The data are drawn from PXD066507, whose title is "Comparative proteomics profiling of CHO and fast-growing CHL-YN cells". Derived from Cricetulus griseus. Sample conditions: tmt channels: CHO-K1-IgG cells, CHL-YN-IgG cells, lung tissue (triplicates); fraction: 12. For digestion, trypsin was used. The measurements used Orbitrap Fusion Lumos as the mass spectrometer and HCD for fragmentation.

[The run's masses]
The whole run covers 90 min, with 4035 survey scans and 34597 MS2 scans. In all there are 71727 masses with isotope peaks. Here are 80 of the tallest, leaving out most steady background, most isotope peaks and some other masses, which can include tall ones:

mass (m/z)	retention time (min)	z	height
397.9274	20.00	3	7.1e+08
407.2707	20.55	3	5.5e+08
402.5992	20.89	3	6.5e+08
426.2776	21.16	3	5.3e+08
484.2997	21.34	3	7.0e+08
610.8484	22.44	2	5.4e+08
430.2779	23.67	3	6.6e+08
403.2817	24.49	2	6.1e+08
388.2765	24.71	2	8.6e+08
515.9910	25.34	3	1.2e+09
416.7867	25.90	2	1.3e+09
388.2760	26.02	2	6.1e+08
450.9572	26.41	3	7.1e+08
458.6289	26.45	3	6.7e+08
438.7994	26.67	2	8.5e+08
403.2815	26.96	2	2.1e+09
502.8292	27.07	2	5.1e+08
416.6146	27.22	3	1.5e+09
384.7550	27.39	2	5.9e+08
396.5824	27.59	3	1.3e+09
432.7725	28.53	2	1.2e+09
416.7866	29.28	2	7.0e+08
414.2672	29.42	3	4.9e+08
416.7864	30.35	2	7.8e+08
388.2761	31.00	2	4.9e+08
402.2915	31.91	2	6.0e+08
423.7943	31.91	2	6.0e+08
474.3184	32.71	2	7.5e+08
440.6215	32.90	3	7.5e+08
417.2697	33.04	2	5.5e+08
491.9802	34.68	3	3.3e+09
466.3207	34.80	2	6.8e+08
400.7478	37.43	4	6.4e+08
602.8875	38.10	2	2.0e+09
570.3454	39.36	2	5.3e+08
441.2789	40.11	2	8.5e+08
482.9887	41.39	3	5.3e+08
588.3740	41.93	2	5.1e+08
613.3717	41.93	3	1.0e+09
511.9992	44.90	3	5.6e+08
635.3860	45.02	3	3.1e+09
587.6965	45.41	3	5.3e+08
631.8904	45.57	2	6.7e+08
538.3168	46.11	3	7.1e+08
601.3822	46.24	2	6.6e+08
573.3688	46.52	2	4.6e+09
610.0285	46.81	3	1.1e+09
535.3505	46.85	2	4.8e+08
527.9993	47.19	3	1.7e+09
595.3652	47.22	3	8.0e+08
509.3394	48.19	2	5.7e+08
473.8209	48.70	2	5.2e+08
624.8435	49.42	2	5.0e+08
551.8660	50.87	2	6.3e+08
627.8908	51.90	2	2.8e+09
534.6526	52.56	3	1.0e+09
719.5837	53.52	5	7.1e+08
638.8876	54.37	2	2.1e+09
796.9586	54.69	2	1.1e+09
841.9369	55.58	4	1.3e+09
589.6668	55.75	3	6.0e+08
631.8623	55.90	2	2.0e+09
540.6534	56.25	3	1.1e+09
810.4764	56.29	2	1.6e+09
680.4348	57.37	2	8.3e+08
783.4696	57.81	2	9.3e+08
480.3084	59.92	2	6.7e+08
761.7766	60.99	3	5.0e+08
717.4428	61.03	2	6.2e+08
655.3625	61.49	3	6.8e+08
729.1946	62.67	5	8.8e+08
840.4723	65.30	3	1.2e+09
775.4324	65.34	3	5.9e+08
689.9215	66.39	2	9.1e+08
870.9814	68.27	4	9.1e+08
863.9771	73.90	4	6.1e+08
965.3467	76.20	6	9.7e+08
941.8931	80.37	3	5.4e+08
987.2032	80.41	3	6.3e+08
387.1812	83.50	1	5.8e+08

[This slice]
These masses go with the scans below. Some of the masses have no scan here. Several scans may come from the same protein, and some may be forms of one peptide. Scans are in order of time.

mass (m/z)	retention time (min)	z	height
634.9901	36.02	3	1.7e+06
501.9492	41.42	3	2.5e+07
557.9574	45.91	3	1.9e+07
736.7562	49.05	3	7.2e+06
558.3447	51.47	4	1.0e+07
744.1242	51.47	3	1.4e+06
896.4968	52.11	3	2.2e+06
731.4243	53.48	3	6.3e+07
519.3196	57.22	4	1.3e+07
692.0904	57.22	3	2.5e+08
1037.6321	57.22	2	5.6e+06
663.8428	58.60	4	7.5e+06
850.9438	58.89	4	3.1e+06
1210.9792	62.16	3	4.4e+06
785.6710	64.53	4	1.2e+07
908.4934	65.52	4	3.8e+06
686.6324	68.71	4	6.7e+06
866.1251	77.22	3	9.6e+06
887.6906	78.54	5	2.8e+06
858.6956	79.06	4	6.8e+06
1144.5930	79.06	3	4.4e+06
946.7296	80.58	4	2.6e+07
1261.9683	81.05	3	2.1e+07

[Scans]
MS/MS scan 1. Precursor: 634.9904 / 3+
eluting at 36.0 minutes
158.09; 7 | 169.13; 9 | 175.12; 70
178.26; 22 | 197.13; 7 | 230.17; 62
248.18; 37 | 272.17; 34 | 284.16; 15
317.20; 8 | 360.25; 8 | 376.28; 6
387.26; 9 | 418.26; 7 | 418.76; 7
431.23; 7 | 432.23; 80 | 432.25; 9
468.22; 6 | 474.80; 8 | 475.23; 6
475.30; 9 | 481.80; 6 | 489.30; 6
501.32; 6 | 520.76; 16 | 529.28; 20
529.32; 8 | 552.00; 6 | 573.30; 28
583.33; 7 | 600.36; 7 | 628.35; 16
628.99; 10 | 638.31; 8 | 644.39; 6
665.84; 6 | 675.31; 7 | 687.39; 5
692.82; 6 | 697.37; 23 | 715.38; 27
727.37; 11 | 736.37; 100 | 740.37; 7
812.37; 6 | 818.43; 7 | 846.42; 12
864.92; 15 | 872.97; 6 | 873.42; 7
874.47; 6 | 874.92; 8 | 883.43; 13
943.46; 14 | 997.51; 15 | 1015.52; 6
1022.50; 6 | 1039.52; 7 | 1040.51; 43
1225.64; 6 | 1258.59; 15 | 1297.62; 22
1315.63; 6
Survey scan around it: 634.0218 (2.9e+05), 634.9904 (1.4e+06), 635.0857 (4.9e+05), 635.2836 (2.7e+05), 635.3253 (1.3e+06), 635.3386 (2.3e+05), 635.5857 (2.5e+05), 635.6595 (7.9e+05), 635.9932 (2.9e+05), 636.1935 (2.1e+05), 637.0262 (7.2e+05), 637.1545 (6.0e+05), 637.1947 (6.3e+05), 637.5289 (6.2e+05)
What it could be:
- (tmt)-SDPVSMPGSSRPVSDR	0.99
Fragment assignments: 158.09 y1-NH3+; 169.13 int PV-CO; 175.12 y1+; 197.13 int PV; 230.17 intact tag; 284.16 int PVS; 317.20 b1+; 432.23 b2+; 520.76 y10-NH3++; 529.28 b3+; 573.30 y5+; 600.36 a4+; 628.35 b4+; 628.99 precursor-H2O+++; 638.31 y12++; 665.84 b11++; 687.39 a5+; 697.37 b5-H2O+; 715.38 b5+; 727.37 y14-H2O++; 736.37 y14++; 818.43 a6+; 846.42 b6+; 864.92 b15++; 1039.52 y10-H2O+; 1040.51 y10-NH3+; 1258.59 y12-NH3+

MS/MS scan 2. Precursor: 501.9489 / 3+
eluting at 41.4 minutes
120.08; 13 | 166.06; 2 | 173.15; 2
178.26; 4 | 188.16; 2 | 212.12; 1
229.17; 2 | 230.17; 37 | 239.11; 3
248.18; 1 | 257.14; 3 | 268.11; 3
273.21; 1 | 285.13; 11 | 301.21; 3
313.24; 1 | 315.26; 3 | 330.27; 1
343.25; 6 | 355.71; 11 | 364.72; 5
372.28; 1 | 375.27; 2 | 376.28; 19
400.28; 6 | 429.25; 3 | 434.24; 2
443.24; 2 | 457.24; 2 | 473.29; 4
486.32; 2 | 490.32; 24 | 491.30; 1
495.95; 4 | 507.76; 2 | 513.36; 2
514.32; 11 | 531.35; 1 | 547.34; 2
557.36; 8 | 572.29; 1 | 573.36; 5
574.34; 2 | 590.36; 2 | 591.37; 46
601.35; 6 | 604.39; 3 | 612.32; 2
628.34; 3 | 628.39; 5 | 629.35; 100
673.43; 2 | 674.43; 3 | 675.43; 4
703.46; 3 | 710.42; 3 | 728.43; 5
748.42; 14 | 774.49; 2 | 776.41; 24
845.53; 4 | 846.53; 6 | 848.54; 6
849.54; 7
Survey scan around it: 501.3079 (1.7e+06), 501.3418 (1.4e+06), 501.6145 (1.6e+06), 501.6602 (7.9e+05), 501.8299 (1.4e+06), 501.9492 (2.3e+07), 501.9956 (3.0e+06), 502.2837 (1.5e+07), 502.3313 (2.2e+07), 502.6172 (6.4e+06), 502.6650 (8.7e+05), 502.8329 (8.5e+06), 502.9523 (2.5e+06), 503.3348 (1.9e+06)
What it could be:
- (tmt)-LGNDFHTNK(tmt)	0.99
Fragment assignments: 120.08 F immonium; 230.17 intact tag; 239.11 int HT; 257.14 int FH-CO; 285.13 int FH; 315.26 a1+; 343.25 b1+; 355.71 y4-H2O++; 364.72 y4++; 372.28 a2+; 376.28 y1+; 400.28 b2+; 429.25 y5-H2O++; 457.24 b6++; 473.29 y2-NH3+; 486.32 a3+; 490.32 y2+; 495.95 precursor-H2O+++; 507.76 b7++; 514.32 b3+; 572.29 y8-H2O++; 573.36 y3-H2O+; 574.34 y3-NH3+; 591.37 y3+; 601.35 a4+; 612.32 b4-NH3+; 629.35 b4+; 710.42 y4-H2O+; 728.43 y4+; 748.42 a5+; 776.41 b5+

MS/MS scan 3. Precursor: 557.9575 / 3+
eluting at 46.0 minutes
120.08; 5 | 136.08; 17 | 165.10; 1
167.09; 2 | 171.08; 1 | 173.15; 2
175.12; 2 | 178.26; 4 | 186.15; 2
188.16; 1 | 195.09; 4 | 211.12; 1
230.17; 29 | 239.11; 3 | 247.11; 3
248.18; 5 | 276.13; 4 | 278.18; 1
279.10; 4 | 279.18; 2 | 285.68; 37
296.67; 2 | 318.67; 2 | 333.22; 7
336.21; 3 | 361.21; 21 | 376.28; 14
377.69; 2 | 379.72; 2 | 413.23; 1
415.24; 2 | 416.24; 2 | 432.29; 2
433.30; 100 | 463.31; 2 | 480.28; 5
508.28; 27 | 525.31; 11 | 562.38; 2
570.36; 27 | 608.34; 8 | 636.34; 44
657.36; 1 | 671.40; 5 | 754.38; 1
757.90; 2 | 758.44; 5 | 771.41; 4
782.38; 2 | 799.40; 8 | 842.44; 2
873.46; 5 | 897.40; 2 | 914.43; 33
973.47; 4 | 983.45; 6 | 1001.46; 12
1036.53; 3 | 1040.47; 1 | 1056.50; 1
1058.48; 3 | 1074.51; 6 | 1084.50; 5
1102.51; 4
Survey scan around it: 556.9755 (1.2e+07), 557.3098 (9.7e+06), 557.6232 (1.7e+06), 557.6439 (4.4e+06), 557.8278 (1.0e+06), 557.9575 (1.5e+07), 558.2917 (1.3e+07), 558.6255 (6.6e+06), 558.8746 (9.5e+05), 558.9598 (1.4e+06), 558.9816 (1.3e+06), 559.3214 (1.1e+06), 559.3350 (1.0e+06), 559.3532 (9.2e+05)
What it could be:
- (tmt)-MFQYDSTHGK(tmt)	0.99
Fragment assignments: 120.08 F immonium; 136.08 Y immonium; 167.09 int HG-CO; 195.09 int HG; 211.12 int TH-CO; 230.17 intact tag; 239.11 int TH; 276.13 int FQ; 279.10 int YD; 285.68 y3++; 333.22 a1+; 336.21 y4++; 361.21 b1+; 376.28 y1+; 379.72 y5++; 433.30 y2+; 480.28 a2+; 508.28 b2+; 570.36 y3+; 608.34 a3+; 636.34 b3+; 671.40 y4+; 758.44 y5+; 771.41 a4+; 782.38 b4-NH3+; 799.40 b4+; 873.46 y6+; 897.40 b5-NH3+; 914.43 b5+; 973.47 a6+; 983.45 b6-H2O+; 1001.46 b6+; 1036.53 y7+; 1074.51 a7+; 1084.50 b7-H2O+; 1102.51 b7+

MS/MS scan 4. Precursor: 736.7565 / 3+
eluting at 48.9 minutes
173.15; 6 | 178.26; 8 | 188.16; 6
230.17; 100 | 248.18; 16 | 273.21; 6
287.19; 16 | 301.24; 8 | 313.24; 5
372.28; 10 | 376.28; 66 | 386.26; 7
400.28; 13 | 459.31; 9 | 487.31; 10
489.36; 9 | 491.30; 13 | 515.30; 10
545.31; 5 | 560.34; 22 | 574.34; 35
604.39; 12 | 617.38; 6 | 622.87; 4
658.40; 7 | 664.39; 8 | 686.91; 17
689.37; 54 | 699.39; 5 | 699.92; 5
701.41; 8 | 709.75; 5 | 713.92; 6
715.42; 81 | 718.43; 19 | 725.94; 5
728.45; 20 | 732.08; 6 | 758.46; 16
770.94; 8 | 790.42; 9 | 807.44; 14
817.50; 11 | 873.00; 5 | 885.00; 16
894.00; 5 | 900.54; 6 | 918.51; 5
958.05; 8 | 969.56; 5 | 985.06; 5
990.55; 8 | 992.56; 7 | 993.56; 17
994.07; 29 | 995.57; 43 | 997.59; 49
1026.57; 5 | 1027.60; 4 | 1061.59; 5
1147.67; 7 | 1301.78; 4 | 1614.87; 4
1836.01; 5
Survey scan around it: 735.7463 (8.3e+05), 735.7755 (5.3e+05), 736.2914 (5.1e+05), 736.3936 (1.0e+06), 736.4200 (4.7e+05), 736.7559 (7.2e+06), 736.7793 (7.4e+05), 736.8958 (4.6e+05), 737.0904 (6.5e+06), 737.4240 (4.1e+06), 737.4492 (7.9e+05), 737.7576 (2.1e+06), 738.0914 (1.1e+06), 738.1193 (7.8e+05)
What it could be:
- (tmt)-GLSSDTK(tmt)PM(ox)VNLDK(tmt)	0.99
Fragment assignments: 230.17 intact tag; 287.19 b1+; 372.28 a2+; 376.28 y1+; 400.28 b2+; 459.31 a3+; 487.31 b3+; 491.30 y2+; 574.34 b4+; 604.39 y3+; 622.87 b8++; 689.37 b5+; 701.41 y4-NH3+; 715.42 precursor-CH4SO+++; 718.43 y4+; 790.42 b6+; 817.50 y5+; 900.54 y6-CH4SO+; 997.59 y7-CH4SO+; 1061.59 y7+; 1147.67 b7+

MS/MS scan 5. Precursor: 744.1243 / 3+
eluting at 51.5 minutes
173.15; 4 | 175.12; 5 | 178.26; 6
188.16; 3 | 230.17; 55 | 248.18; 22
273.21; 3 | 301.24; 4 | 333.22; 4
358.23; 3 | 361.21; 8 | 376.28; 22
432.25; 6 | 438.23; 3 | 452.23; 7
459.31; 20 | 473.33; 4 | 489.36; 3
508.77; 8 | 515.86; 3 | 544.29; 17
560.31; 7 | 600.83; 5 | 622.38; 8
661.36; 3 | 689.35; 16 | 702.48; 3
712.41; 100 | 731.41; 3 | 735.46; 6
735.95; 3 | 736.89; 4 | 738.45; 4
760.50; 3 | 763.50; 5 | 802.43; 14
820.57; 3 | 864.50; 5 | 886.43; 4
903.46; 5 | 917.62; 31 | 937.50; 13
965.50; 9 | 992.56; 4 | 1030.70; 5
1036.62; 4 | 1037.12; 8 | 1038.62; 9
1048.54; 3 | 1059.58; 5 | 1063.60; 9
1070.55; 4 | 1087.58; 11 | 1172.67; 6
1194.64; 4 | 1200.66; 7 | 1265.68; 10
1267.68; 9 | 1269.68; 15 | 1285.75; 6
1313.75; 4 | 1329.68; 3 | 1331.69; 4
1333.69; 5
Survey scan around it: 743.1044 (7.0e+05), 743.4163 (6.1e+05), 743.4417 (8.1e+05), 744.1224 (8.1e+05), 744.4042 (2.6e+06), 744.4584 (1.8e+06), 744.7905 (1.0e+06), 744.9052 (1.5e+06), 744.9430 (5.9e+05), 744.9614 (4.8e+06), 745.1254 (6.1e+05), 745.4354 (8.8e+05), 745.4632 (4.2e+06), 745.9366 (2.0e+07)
What it could be:
- (tmt)-RVC(cam)EEIAIIPSK(tmt)K(tmt)	0.99
Fragment assignments: 230.17 intact tag; 376.28 y1+; 452.23 b5++; 459.31 y4++; 508.77 b6++; 515.86 y5++; 544.29 b7++; 600.83 b8++; 738.45 precursor-NH3+++; 820.57 y3+; 864.50 y11-H2O++; 886.43 b5-NH3+; 903.46 b5+; 917.62 y4+; 1030.70 y5+; 1059.58 a7+; 1070.55 b7-NH3+; 1087.58 b7+; 1172.67 a8+; 1200.66 b8+; 1285.75 a9+; 1313.75 b9+

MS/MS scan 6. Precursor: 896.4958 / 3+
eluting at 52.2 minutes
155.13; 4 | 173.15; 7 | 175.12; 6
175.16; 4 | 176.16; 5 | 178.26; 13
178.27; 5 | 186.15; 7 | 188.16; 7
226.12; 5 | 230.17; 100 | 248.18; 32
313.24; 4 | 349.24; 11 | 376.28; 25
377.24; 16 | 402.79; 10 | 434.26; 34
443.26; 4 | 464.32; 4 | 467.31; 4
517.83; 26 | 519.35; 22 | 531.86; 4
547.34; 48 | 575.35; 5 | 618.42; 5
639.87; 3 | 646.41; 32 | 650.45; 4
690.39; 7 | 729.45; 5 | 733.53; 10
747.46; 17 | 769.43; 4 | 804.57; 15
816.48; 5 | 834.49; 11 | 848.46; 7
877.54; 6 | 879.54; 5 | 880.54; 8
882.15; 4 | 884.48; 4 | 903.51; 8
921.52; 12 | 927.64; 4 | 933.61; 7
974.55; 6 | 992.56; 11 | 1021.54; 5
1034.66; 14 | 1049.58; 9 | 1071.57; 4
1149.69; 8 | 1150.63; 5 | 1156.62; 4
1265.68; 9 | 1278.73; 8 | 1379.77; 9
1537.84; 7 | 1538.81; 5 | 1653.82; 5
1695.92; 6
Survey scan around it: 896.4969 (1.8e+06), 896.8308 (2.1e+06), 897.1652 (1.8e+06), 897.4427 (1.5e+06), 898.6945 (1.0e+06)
What it could be:
- (tmt)-FGIVTSSAGTGTTEDTEAK(tmt)K(tmt)	0.99
Fragment assignments: 230.17 intact tag; 349.24 a1+; 376.28 y1+; 377.24 b1+; 402.79 y3++; 434.26 b2+; 467.31 y4++; 517.83 y5++; 519.35 a3+; 547.34 b3+; 575.35 y6++; 618.42 a4+; 639.87 y7++; 646.41 b4+; 690.39 y8++; 729.45 b5-H2O+; 733.53 y2+; 747.46 b5+; 769.43 y10++; 804.57 y3+; 816.48 b6-H2O+; 834.49 b6+; 848.46 y12++; 903.51 b7-H2O+; 921.52 b7+; 933.61 y4+; 974.55 b8-H2O+; 992.56 b8+; 1021.54 y16++; 1034.66 y5+; 1049.58 b9+; 1149.69 y6+; 1150.63 b10+; 1156.62 b19++; 1278.73 y7+; 1379.77 y8+; 1537.84 y10+; 1653.82 b15+; 1695.92 y12+

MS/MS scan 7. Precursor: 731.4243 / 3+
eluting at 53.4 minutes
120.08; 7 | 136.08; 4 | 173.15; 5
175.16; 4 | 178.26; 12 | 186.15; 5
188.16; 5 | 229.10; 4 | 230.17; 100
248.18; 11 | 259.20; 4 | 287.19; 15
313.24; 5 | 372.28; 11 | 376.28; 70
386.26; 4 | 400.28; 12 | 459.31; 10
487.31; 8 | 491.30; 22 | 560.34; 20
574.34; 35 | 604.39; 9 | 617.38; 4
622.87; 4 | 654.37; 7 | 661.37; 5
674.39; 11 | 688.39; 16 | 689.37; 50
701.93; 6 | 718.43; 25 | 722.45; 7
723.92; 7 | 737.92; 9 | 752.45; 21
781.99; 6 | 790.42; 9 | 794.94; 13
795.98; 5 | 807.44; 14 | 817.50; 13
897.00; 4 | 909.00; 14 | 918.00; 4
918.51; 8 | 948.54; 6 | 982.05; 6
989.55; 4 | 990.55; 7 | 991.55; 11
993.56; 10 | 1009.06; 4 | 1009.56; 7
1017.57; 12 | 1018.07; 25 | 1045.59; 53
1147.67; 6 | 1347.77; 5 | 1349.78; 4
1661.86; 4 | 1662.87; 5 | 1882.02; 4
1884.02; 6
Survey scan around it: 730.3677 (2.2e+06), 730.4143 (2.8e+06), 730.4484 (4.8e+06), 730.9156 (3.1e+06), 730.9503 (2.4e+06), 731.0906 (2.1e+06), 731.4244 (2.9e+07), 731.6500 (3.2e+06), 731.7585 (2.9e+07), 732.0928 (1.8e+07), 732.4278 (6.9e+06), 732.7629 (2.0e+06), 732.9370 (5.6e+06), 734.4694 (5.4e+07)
Compared with scan 4, this peptide measures about 16.00 Da lighter. Recurring here: that scan's b6+, b7+, b8++, y1+, y2+, y3+, y4+ and y5+. Shifted by that mass: scan 4's y7+ to 1045.59.
What it could be:
- (tmt)-GLSSDTK(tmt)PMVNLDK(tmt)	0.99
Fragment assignments: 229.10 int PM; 230.17 intact tag; 259.20 a1+; 287.19 b1+; 372.28 a2+; 376.28 y1+; 400.28 b2+; 459.31 a3+; 487.31 b3+; 491.30 y2+; 574.34 b4+; 604.39 y3+; 622.87 b8++; 661.37 a5+; 688.39 b9++; 689.37 b5+; 701.93 y8++; 718.43 y4+; 737.92 b10++; 752.45 y9++; 790.42 b6+; 794.94 b11++; 817.50 y5+; 897.00 y12++; 909.00 b13++; 948.54 y6+; 1045.59 y7+; 1147.67 b7+

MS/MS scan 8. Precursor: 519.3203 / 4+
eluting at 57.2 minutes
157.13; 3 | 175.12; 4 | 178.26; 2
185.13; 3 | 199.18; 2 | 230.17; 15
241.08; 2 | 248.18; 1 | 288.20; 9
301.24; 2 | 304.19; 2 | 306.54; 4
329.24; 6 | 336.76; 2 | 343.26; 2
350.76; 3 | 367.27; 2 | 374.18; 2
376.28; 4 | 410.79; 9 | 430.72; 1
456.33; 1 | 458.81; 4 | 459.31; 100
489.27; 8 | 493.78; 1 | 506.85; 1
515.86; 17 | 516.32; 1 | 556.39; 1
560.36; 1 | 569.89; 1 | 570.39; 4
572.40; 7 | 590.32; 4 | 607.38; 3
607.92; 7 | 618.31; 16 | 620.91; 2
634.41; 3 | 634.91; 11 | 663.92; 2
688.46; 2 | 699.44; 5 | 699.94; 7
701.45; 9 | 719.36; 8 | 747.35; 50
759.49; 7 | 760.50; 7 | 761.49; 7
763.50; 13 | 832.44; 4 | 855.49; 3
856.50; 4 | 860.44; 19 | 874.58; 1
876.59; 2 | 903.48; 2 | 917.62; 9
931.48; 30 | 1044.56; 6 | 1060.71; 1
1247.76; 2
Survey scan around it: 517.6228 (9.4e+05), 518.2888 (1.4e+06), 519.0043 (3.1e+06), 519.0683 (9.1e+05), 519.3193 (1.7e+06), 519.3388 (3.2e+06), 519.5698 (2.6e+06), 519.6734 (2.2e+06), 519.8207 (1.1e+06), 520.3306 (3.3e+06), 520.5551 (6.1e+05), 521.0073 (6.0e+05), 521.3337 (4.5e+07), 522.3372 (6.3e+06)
Relative to scan 5, this peptide measures about 156.10 Da lighter. The peaks in common include scan 5's y1+, y4+, y4++ and y5++. Shifted by that mass: scan 5's b5+ to 747.35 (b4+ here), b7+ to 931.48 (b6+ here), b8+ to 1044.56 (b7+ here).
What it could be:
- (tmt)-VC(cam)EEIAIIPSK(tmt)K(tmt)	0.99
Fragment assignments: 157.13 int IA-CO; 185.13 int IA; 230.17 intact tag; 301.24 a1+; 306.54 y4+++; 329.24 b1+; 367.27 y2++; 376.28 y1+; 410.79 y3++; 459.31 y4++; 489.27 b2+; 506.85 y5-H2O++; 515.86 y5++; 572.40 y6++; 590.32 a3+; 607.92 y7++; 618.31 b3+; 719.36 a4+; 747.35 b4+; 832.44 a5+; 860.44 b5+; 903.48 a6+; 917.62 y4+; 931.48 b6+; 1044.56 b7+

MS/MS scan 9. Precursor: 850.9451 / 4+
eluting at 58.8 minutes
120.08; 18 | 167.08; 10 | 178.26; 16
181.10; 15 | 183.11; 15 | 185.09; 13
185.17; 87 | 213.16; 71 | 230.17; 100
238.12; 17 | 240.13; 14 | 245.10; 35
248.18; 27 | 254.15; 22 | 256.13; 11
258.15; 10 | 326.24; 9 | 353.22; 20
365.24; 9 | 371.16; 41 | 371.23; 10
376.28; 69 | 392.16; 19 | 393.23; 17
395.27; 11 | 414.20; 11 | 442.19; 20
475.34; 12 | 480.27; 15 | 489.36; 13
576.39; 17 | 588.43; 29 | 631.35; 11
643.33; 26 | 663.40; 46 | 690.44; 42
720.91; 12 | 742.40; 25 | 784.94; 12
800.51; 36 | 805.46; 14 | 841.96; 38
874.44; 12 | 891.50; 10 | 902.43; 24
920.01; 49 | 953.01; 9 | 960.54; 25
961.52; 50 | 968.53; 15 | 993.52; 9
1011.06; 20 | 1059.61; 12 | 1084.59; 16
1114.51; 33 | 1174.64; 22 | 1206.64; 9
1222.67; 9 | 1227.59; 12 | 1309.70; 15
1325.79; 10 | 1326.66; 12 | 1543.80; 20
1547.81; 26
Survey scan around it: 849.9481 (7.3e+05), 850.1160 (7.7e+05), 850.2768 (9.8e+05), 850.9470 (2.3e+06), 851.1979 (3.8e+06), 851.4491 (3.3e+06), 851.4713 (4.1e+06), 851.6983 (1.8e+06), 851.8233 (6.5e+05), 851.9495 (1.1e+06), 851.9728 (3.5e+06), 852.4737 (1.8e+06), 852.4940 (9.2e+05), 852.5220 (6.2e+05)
What it could be:
- VIISSPSADAPMFVM(ox)GVNQDK(tmt)YDNSLK(tmt)	0.90
- VIISSPSADAPM(ox)FVMGVNQDK(tmt)YDNSLK(tmt)	0.05
Fragment assignments, taking the likeliest candidate: 120.08 F immonium; 185.17 a2+; 213.16 b2+; 230.17 intact tag; 238.12 int PSA-H2O; 256.13 int PSA; 326.24 b3+; 371.16 int PSAD; 376.28 y1+; 395.27 b4-H2O+; 442.19 int PSADA; 489.36 y2+; 576.39 y3+; 663.40 y7++; 690.44 y4+; 720.91 y8++; 784.94 y9++; 805.46 y5+; 841.96 y10++; 891.50 y11++; 920.01 y12++; 961.52 y13-CH4SO++; 968.53 y6+; 993.52 y13++; 1325.79 y7+

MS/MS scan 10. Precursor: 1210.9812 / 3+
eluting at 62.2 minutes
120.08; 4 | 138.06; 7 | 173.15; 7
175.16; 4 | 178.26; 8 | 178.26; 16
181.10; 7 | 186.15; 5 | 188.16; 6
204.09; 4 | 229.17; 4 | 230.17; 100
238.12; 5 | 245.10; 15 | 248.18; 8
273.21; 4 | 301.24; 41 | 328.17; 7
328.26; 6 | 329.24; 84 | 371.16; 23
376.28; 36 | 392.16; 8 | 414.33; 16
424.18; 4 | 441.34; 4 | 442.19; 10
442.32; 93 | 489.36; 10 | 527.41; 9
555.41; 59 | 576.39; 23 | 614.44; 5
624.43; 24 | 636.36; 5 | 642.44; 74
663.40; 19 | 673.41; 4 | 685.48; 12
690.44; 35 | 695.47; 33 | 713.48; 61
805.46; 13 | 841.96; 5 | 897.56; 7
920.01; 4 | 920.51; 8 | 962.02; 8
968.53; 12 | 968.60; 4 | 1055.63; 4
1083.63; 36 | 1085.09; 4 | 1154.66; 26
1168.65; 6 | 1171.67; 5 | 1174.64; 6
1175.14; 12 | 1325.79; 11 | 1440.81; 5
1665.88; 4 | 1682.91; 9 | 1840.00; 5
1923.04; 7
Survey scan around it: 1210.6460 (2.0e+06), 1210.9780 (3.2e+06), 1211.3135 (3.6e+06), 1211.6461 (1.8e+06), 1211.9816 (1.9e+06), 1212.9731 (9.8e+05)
What it could be:
- (tmt)-VIISAPSADAPMFVMGMNQDK(tmt)YDNSLK(tmt) isolated at M+1	0.90
Fragment assignments: 120.08 F immonium; 230.17 intact tag; 301.24 a1+; 329.24 b1+; 371.16 int PSAD; 376.28 y1+; 414.33 a2+; 442.19 int PSADA; 442.32 b2+; 489.36 y2+; 527.41 a3+; 555.41 b3+; 576.39 y3+; 614.44 a4+; 624.43 b4-H2O+; 636.36 int DK(tmt)Y; 642.44 b4+; 663.40 y7++; 673.41 y4-NH3+; 685.48 a5+; 690.44 y4+; 695.47 b5-H2O+; 713.48 b5+; 805.46 y5+; 841.96 y10++; 897.56 b7+; 968.53 y6+; 968.60 b8+; 1055.63 a9+; 1083.63 b9+; 1154.66 b10+; 1325.79 y7+; 1440.81 y8+; 1665.88 y10-NH3+; 1682.91 y10+

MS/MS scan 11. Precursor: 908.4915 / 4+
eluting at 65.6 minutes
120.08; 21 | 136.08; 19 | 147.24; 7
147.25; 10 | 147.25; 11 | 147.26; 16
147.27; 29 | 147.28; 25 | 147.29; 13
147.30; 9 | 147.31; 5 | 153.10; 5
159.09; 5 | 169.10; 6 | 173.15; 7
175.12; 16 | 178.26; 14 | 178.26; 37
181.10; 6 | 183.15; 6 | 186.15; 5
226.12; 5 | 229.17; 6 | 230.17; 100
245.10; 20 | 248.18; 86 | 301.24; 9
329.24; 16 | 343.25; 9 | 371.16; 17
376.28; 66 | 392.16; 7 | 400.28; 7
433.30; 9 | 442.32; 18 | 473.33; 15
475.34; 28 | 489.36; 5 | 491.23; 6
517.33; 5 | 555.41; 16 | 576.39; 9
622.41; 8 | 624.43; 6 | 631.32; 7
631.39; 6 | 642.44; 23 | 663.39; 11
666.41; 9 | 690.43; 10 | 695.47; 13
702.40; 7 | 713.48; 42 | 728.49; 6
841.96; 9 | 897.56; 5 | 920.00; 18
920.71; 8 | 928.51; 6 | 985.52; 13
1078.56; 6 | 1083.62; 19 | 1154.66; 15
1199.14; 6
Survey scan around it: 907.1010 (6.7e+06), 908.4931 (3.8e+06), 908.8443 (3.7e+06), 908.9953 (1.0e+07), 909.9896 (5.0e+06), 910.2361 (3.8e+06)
What it could be:
- (tmt)-VIISSPSADAPM(ox)FVMGVNQDK(tmt)YDNSLK(tmt) isolated at M+1	0.65
- (tmt)-VIISSP(ox)SADAPMFVMGVNQDK(tmt)YDNSLK(tmt) isolated at M+1	0.10
- (tmt)-VIISSPSADAP(ox)MFVMGVNQDK(tmt)YDNSLK(tmt) isolated at M+1	0.10
- (tmt)-VIISSPSADAPMFVM(ox)GVNQDK(tmt)YDNSLK(tmt) isolated at M+1	0.05
Fragment assignments, taking the likeliest candidate: 120.08 F immonium; 136.08 Y immonium; 230.17 intact tag; 301.24 a1+; 329.24 b1+; 371.16 int PSAD; 376.28 y1+; 392.16 int PM(ox)F; 442.32 b2+; 489.36 y2+; 491.23 int PM(ox)FV; 555.41 b3+; 576.39 y3+; 624.43 b4-H2O+; 642.44 b4+; 663.39 y7++; 690.43 y4+; 841.96 y10++; 920.00 y12++; 985.52 y13++

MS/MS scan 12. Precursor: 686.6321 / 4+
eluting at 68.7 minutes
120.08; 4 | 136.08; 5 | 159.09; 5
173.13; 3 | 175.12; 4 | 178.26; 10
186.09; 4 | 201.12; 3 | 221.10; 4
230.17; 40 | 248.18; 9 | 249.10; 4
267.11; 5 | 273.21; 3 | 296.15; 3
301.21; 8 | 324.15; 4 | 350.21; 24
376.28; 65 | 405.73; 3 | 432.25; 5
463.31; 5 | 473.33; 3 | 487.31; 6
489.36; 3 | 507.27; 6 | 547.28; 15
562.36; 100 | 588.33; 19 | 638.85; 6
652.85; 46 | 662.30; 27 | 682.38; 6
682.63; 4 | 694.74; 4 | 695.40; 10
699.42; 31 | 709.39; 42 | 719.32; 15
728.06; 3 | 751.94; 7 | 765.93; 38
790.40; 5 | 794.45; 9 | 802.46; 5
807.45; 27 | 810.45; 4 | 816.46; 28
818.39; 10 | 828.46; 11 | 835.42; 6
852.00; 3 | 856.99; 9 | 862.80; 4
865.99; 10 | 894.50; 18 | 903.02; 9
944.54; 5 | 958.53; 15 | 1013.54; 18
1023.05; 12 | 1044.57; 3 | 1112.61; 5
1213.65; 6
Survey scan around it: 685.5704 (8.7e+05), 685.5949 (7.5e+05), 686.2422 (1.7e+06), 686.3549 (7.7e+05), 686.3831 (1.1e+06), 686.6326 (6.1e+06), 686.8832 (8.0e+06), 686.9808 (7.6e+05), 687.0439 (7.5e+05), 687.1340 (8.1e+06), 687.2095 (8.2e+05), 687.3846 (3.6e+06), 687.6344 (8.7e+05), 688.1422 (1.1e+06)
What it could be:
- (tmt)-AMDDGVK(tmt)ELLTVGQEHWK(tmt)	0.99
Fragment assignments: 159.09 W immonium; 173.13 int TV-CO; 186.09 int GQ; 201.12 int TV; 230.17 intact tag; 249.10 int EH-H2O; 267.11 int EH; 273.21 a1+; 296.15 int HW-CO; 301.21 b1+; 324.15 int HW; 350.21 y3++; 376.28 y1+; 405.73 y4-H2O++; 432.25 b2+; 487.31 int K(tmt)E; 507.27 y6++; 547.28 b3+; 562.36 y2+; 588.33 b7++; 652.85 b8++; 662.30 b4+; 682.38 precursor-NH3++++; 682.63 precursor-NH3++++ iso1; 694.74 y14+++; 699.42 y3+; 709.39 b9++; 719.32 b5+; 728.06 b16+++; 765.93 b10++; 790.40 a6+; 807.45 b11-H2O++; 810.45 y4-H2O+; 816.46 b11++; 818.39 b6+; 828.46 y4+; 856.99 b12-H2O++; 865.99 b12++; 894.50 b13++; 958.53 b14++; 1013.54 y6+; 1023.05 b15++; 1112.61 y7+; 1213.65 y8+

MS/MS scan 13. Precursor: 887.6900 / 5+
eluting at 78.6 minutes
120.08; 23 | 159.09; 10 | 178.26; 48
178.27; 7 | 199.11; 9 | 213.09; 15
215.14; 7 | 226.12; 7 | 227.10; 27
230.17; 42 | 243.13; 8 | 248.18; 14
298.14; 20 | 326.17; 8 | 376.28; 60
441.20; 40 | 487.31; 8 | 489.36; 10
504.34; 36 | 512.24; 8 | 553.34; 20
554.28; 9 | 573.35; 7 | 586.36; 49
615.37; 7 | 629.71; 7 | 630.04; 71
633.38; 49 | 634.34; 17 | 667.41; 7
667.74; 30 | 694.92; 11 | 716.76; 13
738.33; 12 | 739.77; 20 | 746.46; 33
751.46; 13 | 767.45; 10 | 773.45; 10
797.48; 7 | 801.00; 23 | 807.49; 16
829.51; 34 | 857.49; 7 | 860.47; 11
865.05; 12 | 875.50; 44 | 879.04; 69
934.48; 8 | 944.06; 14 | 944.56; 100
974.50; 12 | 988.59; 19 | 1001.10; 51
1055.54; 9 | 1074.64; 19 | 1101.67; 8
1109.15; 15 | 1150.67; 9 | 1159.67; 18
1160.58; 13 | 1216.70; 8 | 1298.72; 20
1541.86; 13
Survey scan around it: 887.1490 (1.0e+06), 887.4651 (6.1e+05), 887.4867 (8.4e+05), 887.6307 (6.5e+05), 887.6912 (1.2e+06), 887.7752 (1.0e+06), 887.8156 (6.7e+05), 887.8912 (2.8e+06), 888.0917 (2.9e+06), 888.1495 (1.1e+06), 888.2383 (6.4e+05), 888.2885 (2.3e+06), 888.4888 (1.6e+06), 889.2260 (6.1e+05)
What it could be:
- (tmt)-K(tmt)AEK(tmt)DELVGVMIFSTMEPEAPDLDLIEIEQK(tmt)	0.99
Fragment assignments: 120.08 F immonium; 199.11 int EP-CO; 213.09 int PD; 215.14 int EL-CO; 227.10 int EP; 230.17 intact tag; 243.13 int EL; 298.14 int PEA; 326.17 int PDL; 376.28 y1+; 441.20 int PDLD; 487.31 y2-NH3+; 504.34 y2+; 553.34 b9+++; 554.28 int PDLDL; 586.36 b10+++; 615.37 y3-H2O+; 630.04 b11+++; 633.38 y3+; 667.74 b12+++; 694.92 b6++; 716.76 b13+++; 746.46 y4+; 751.46 b7++; 801.00 b8++; 829.51 b9++; 857.49 y5-H2O+; 875.50 y5+; 879.04 b10++; 944.56 b11++; 988.59 y6+; 1001.10 b12++; 1074.64 b13++; 1101.67 y7+; 1109.15 b14-H2O++; 1159.67 b15-H2O++; 1216.70 y8+; 1298.72 b17++; 1541.86 y11+

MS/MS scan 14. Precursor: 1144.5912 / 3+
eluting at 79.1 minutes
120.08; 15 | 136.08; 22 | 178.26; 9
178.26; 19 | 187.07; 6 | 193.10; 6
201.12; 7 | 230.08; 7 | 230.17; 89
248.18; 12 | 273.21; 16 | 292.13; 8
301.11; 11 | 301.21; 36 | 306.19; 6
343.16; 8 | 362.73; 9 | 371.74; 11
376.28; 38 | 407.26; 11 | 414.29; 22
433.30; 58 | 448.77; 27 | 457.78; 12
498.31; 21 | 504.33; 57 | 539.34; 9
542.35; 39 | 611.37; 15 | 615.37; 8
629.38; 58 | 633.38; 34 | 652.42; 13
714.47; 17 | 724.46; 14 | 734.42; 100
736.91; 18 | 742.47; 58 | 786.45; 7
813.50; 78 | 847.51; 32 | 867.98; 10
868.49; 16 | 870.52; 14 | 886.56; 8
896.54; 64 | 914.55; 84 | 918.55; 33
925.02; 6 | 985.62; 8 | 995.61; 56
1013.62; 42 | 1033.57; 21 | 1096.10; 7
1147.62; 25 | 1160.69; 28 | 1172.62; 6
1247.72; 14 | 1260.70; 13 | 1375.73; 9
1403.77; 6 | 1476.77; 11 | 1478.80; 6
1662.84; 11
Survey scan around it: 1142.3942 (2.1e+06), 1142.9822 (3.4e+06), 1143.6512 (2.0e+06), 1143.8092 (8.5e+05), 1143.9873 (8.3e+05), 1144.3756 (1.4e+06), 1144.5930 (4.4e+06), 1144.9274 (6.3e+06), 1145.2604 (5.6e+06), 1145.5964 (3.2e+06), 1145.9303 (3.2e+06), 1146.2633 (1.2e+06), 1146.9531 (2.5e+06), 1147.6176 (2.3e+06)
What it could be:
- (tmt)-ALQSLATVFSSSGYQGETDLNDAITEAGK(tmt)	0.99
Fragment assignments: 120.08 F immonium; 136.08 Y immonium; 187.07 int GE; 201.12 int SL; 230.08 int ND; 230.17 intact tag; 273.21 a1+; 292.13 int YQ; 301.11 int NDA; 301.21 b1+; 343.16 int DLN; 376.28 y1+; 414.29 b2+; 433.30 y2+; 504.33 y3+; 542.35 b3+; 611.37 b4-H2O+; 615.37 y4-H2O+; 629.38 b4+; 633.38 y4+; 714.47 a5+; 724.46 b5-H2O+; 734.42 y5+; 742.47 b5+; 813.50 b6+; 847.51 y6+; 886.56 a7+; 896.54 b7-H2O+; 914.55 b7+; 918.55 y7+; 985.62 a8+; 995.61 b8-H2O+; 1013.62 b8+; 1033.57 y8+; 1147.62 y9+; 1160.69 b9+; 1247.72 b10+; 1260.70 y10+; 1375.73 y11+; 1403.77 b12-H2O+; 1476.77 y12+; 1478.80 b13+; 1662.84 y14+

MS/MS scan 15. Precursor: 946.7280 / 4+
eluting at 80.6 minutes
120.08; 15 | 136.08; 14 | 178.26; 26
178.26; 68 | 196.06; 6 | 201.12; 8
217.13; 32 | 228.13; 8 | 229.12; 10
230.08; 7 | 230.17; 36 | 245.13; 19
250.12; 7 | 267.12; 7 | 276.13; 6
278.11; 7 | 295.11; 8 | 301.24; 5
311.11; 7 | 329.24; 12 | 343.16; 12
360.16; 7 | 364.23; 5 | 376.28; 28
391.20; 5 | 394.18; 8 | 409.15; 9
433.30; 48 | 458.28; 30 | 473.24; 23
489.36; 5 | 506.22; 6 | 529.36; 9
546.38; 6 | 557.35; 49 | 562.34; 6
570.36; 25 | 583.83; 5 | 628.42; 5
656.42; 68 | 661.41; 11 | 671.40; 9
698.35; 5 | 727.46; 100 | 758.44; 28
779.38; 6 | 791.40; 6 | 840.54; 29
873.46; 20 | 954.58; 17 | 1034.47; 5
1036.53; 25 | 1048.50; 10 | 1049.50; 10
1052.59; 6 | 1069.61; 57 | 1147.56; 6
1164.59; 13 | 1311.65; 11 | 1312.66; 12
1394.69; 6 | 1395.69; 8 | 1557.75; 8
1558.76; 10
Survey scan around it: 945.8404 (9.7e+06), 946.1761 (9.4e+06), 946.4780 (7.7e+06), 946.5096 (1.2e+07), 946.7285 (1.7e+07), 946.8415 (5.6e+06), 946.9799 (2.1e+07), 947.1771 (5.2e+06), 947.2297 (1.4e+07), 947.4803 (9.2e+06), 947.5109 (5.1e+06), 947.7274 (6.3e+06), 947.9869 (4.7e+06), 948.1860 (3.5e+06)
What it could be:
- (tmt)-VEVVAINDPFIDLNYM(ox)VYMFQYDSTHGK(tmt) isolated at M+1	0.55
- (tmt)-VEVVAINDPFIDLNYMVYM(ox)FQYDSTHGK(tmt) isolated at M+1	0.40
Fragment assignments, taking the likeliest candidate: 120.08 F immonium; 136.08 Y immonium; 201.12 int EV-CO; 217.13 int PF-CO; 228.13 int IN; 229.12 int EV; 230.17 intact tag; 245.13 int PF; 250.12 int NY-CO; 267.12 int YM-CO; 276.13 int FQ; 278.11 int NY; 295.11 int YM; 301.24 a1+; 311.11 int YM(ox); 329.24 b1+; 343.16 int IND; 360.16 int DPF; 376.28 y1+; 391.20 int LNY; 394.18 int VYM; 433.30 y2+; 458.28 b2+; 473.24 int DPFI; 506.22 int DLNY; 529.36 a3+; 557.35 b3+; 570.36 y3+; 628.42 a4+; 656.42 b4+; 671.40 y4+; 727.46 b5+; 758.44 y5+; 840.54 b6+; 873.46 y6+; 954.58 b7+; 1036.53 y7+; 1052.59 b8-NH3+; 1069.61 b8+; 1147.56 y8-NH3+; 1164.59 y8+; 1311.65 y9+; 1312.66 y9+ iso1

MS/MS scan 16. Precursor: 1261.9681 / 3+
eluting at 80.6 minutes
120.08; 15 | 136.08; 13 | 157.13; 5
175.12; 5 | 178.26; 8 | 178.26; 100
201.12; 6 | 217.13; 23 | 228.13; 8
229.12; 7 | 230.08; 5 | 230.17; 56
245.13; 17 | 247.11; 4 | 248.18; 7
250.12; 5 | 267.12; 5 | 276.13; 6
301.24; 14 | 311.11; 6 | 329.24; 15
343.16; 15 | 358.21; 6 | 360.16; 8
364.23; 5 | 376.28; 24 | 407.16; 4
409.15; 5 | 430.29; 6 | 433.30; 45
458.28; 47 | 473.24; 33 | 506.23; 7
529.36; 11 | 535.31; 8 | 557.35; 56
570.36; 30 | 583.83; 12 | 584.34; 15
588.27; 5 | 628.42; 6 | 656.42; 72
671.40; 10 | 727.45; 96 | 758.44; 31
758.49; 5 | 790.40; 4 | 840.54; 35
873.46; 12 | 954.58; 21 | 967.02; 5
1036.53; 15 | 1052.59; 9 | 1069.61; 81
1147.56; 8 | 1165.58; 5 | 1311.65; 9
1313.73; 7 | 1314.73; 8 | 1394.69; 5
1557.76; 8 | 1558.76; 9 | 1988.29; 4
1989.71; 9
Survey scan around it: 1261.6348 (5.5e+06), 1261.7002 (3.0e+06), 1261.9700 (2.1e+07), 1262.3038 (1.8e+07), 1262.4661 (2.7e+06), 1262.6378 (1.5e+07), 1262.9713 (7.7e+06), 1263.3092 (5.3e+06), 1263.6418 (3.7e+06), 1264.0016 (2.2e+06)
What it could be:
- (tmt)-VEVVAINDPFIDLNYMVYM(ox)FQYDSTHGK(tmt) isolated at M+1	0.50
- (tmt)-VEVVAINDPFIDLNYM(ox)VYMFQYDSTHGK(tmt) isolated at M+1	0.45
Fragment assignments, taking the likeliest candidate: 120.08 F immonium; 136.08 Y immonium; 201.12 int EV-CO; 217.13 int PF-CO; 228.13 int IN; 229.12 int EV; 230.17 intact tag; 245.13 int PF; 276.13 int FQ; 301.24 a1+; 311.11 int YM(ox); 329.24 b1+; 343.16 int IND; 358.21 int PFI; 360.16 int DPF; 376.28 y1+; 407.16 int QYD; 409.15 int NYM; 430.29 a2+; 433.30 y2+; 458.28 b2+; 473.24 int DPFI; 506.23 int DLNY; 529.36 a3+; 557.35 b3+; 570.36 y3+; 628.42 a4+; 656.42 b4+; 671.40 y4+; 727.45 b5+; 758.44 y5+; 840.54 b6+; 873.46 y6+; 954.58 b7+; 1036.53 y7+; 1052.59 b8-NH3+; 1069.61 b8+; 1147.56 y8-NH3+; 1311.65 y9+; 1313.73 b10+; 1314.73 b10+ iso1; 1394.69 y10-CH4SO+; 1557.76 y11-CH4SO+; 1558.76 y11-CH4SO+ iso1

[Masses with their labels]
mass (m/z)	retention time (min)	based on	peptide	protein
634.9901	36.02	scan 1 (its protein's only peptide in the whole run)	(tmt)-SDPVSMPGSSRPVSDR	Bcas3 (rests on one peptide)
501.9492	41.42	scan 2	(tmt)-LGNDFHTNK(tmt)	RPS17
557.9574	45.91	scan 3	(tmt)-MFQYDSTHGK(tmt)	GAPDH
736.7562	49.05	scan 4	(tmt)-GLSSDTK(tmt)PM(ox)VNLDK(tmt)	Sarnp
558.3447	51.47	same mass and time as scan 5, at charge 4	(tmt)-RVC(cam)EEIAIIPSK(tmt)K(tmt)	RPS17
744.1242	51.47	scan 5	(tmt)-RVC(cam)EEIAIIPSK(tmt)K(tmt)	RPS17
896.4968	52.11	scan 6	(tmt)-FGIVTSSAGTGTTEDTEAK(tmt)K(tmt)	Sarnp
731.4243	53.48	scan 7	(tmt)-GLSSDTK(tmt)PMVNLDK(tmt)	Sarnp
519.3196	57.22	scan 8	(tmt)-VC(cam)EEIAIIPSK(tmt)K(tmt)	RPS17
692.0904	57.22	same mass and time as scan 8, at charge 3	(tmt)-VC(cam)EEIAIIPSK(tmt)K(tmt)	RPS17
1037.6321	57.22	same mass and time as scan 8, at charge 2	(tmt)-VC(cam)EEIAIIPSK(tmt)K(tmt)	RPS17
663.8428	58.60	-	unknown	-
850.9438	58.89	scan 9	VIISSPSADAPMFVM(ox)GVNQDK(tmt)YDNSLK(tmt) (site uncertain)	a variant or close relative of GAPDH
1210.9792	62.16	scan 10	(tmt)-VIISAPSADAPMFVMGMNQDK(tmt)YDNSLK(tmt) isolated at M+1	-
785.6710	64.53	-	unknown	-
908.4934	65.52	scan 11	(tmt)-VIISSPSADAPM(ox)FVMGVNQDK(tmt)YDNSLK(tmt) isolated at M+1 (site uncertain)	a variant or close relative of GAPDH
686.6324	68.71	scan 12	(tmt)-AMDDGVK(tmt)ELLTVGQEHWK(tmt)	Sorting nexin-9 (A0A061IJ46)
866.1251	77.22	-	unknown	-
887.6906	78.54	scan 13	(tmt)-K(tmt)AEK(tmt)DELVGVMIFSTMEPEAPDLDLIEIEQK(tmt)	Sorting nexin-9 (A0A061IJ46)
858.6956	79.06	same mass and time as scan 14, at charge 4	(tmt)-ALQSLATVFSSSGYQGETDLNDAITEAGK(tmt)	Sorting nexin-9 (A0A061IJ46)
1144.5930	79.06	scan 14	(tmt)-ALQSLATVFSSSGYQGETDLNDAITEAGK(tmt)	Sorting nexin-9 (A0A061IJ46)
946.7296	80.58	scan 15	(tmt)-VEVVAINDPFIDLNYM(ox)VYMFQYDSTHGK(tmt) isolated at M+1 (site uncertain)	GAPDH
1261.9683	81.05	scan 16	(tmt)-VEVVAINDPFIDLNYMVYM(ox)FQYDSTHGK(tmt) isolated at M+1 (site uncertain)	GAPDH

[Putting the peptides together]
- Scans 2, 5 and 8: 3 peptides of Small ribosomal subunit protein eS17 (RPS17, P63274). These scans cover residues 24-45 of its 135 residues.
- Scans 3, 9, 11, 15 and 16: 3 peptides of Glyceraldehyde-3-phosphate dehydrogenase (GAPDH, P17244) or of its close relatives.
- Scans 4, 6 and 7: 2 peptides of SAP domain-containing ribonucleoprotein (Sarnp, A0A9J7J4F1). These scans cover residues 157-170 and 202-221 of its 231 residues.
- Scans 12, 13 and 14: 3 peptides of Sorting nexin-9 (H671_2g5527, A0A061IJ46). These scans cover residues 382-412, 422-439 and 455-483 of its 835 residues.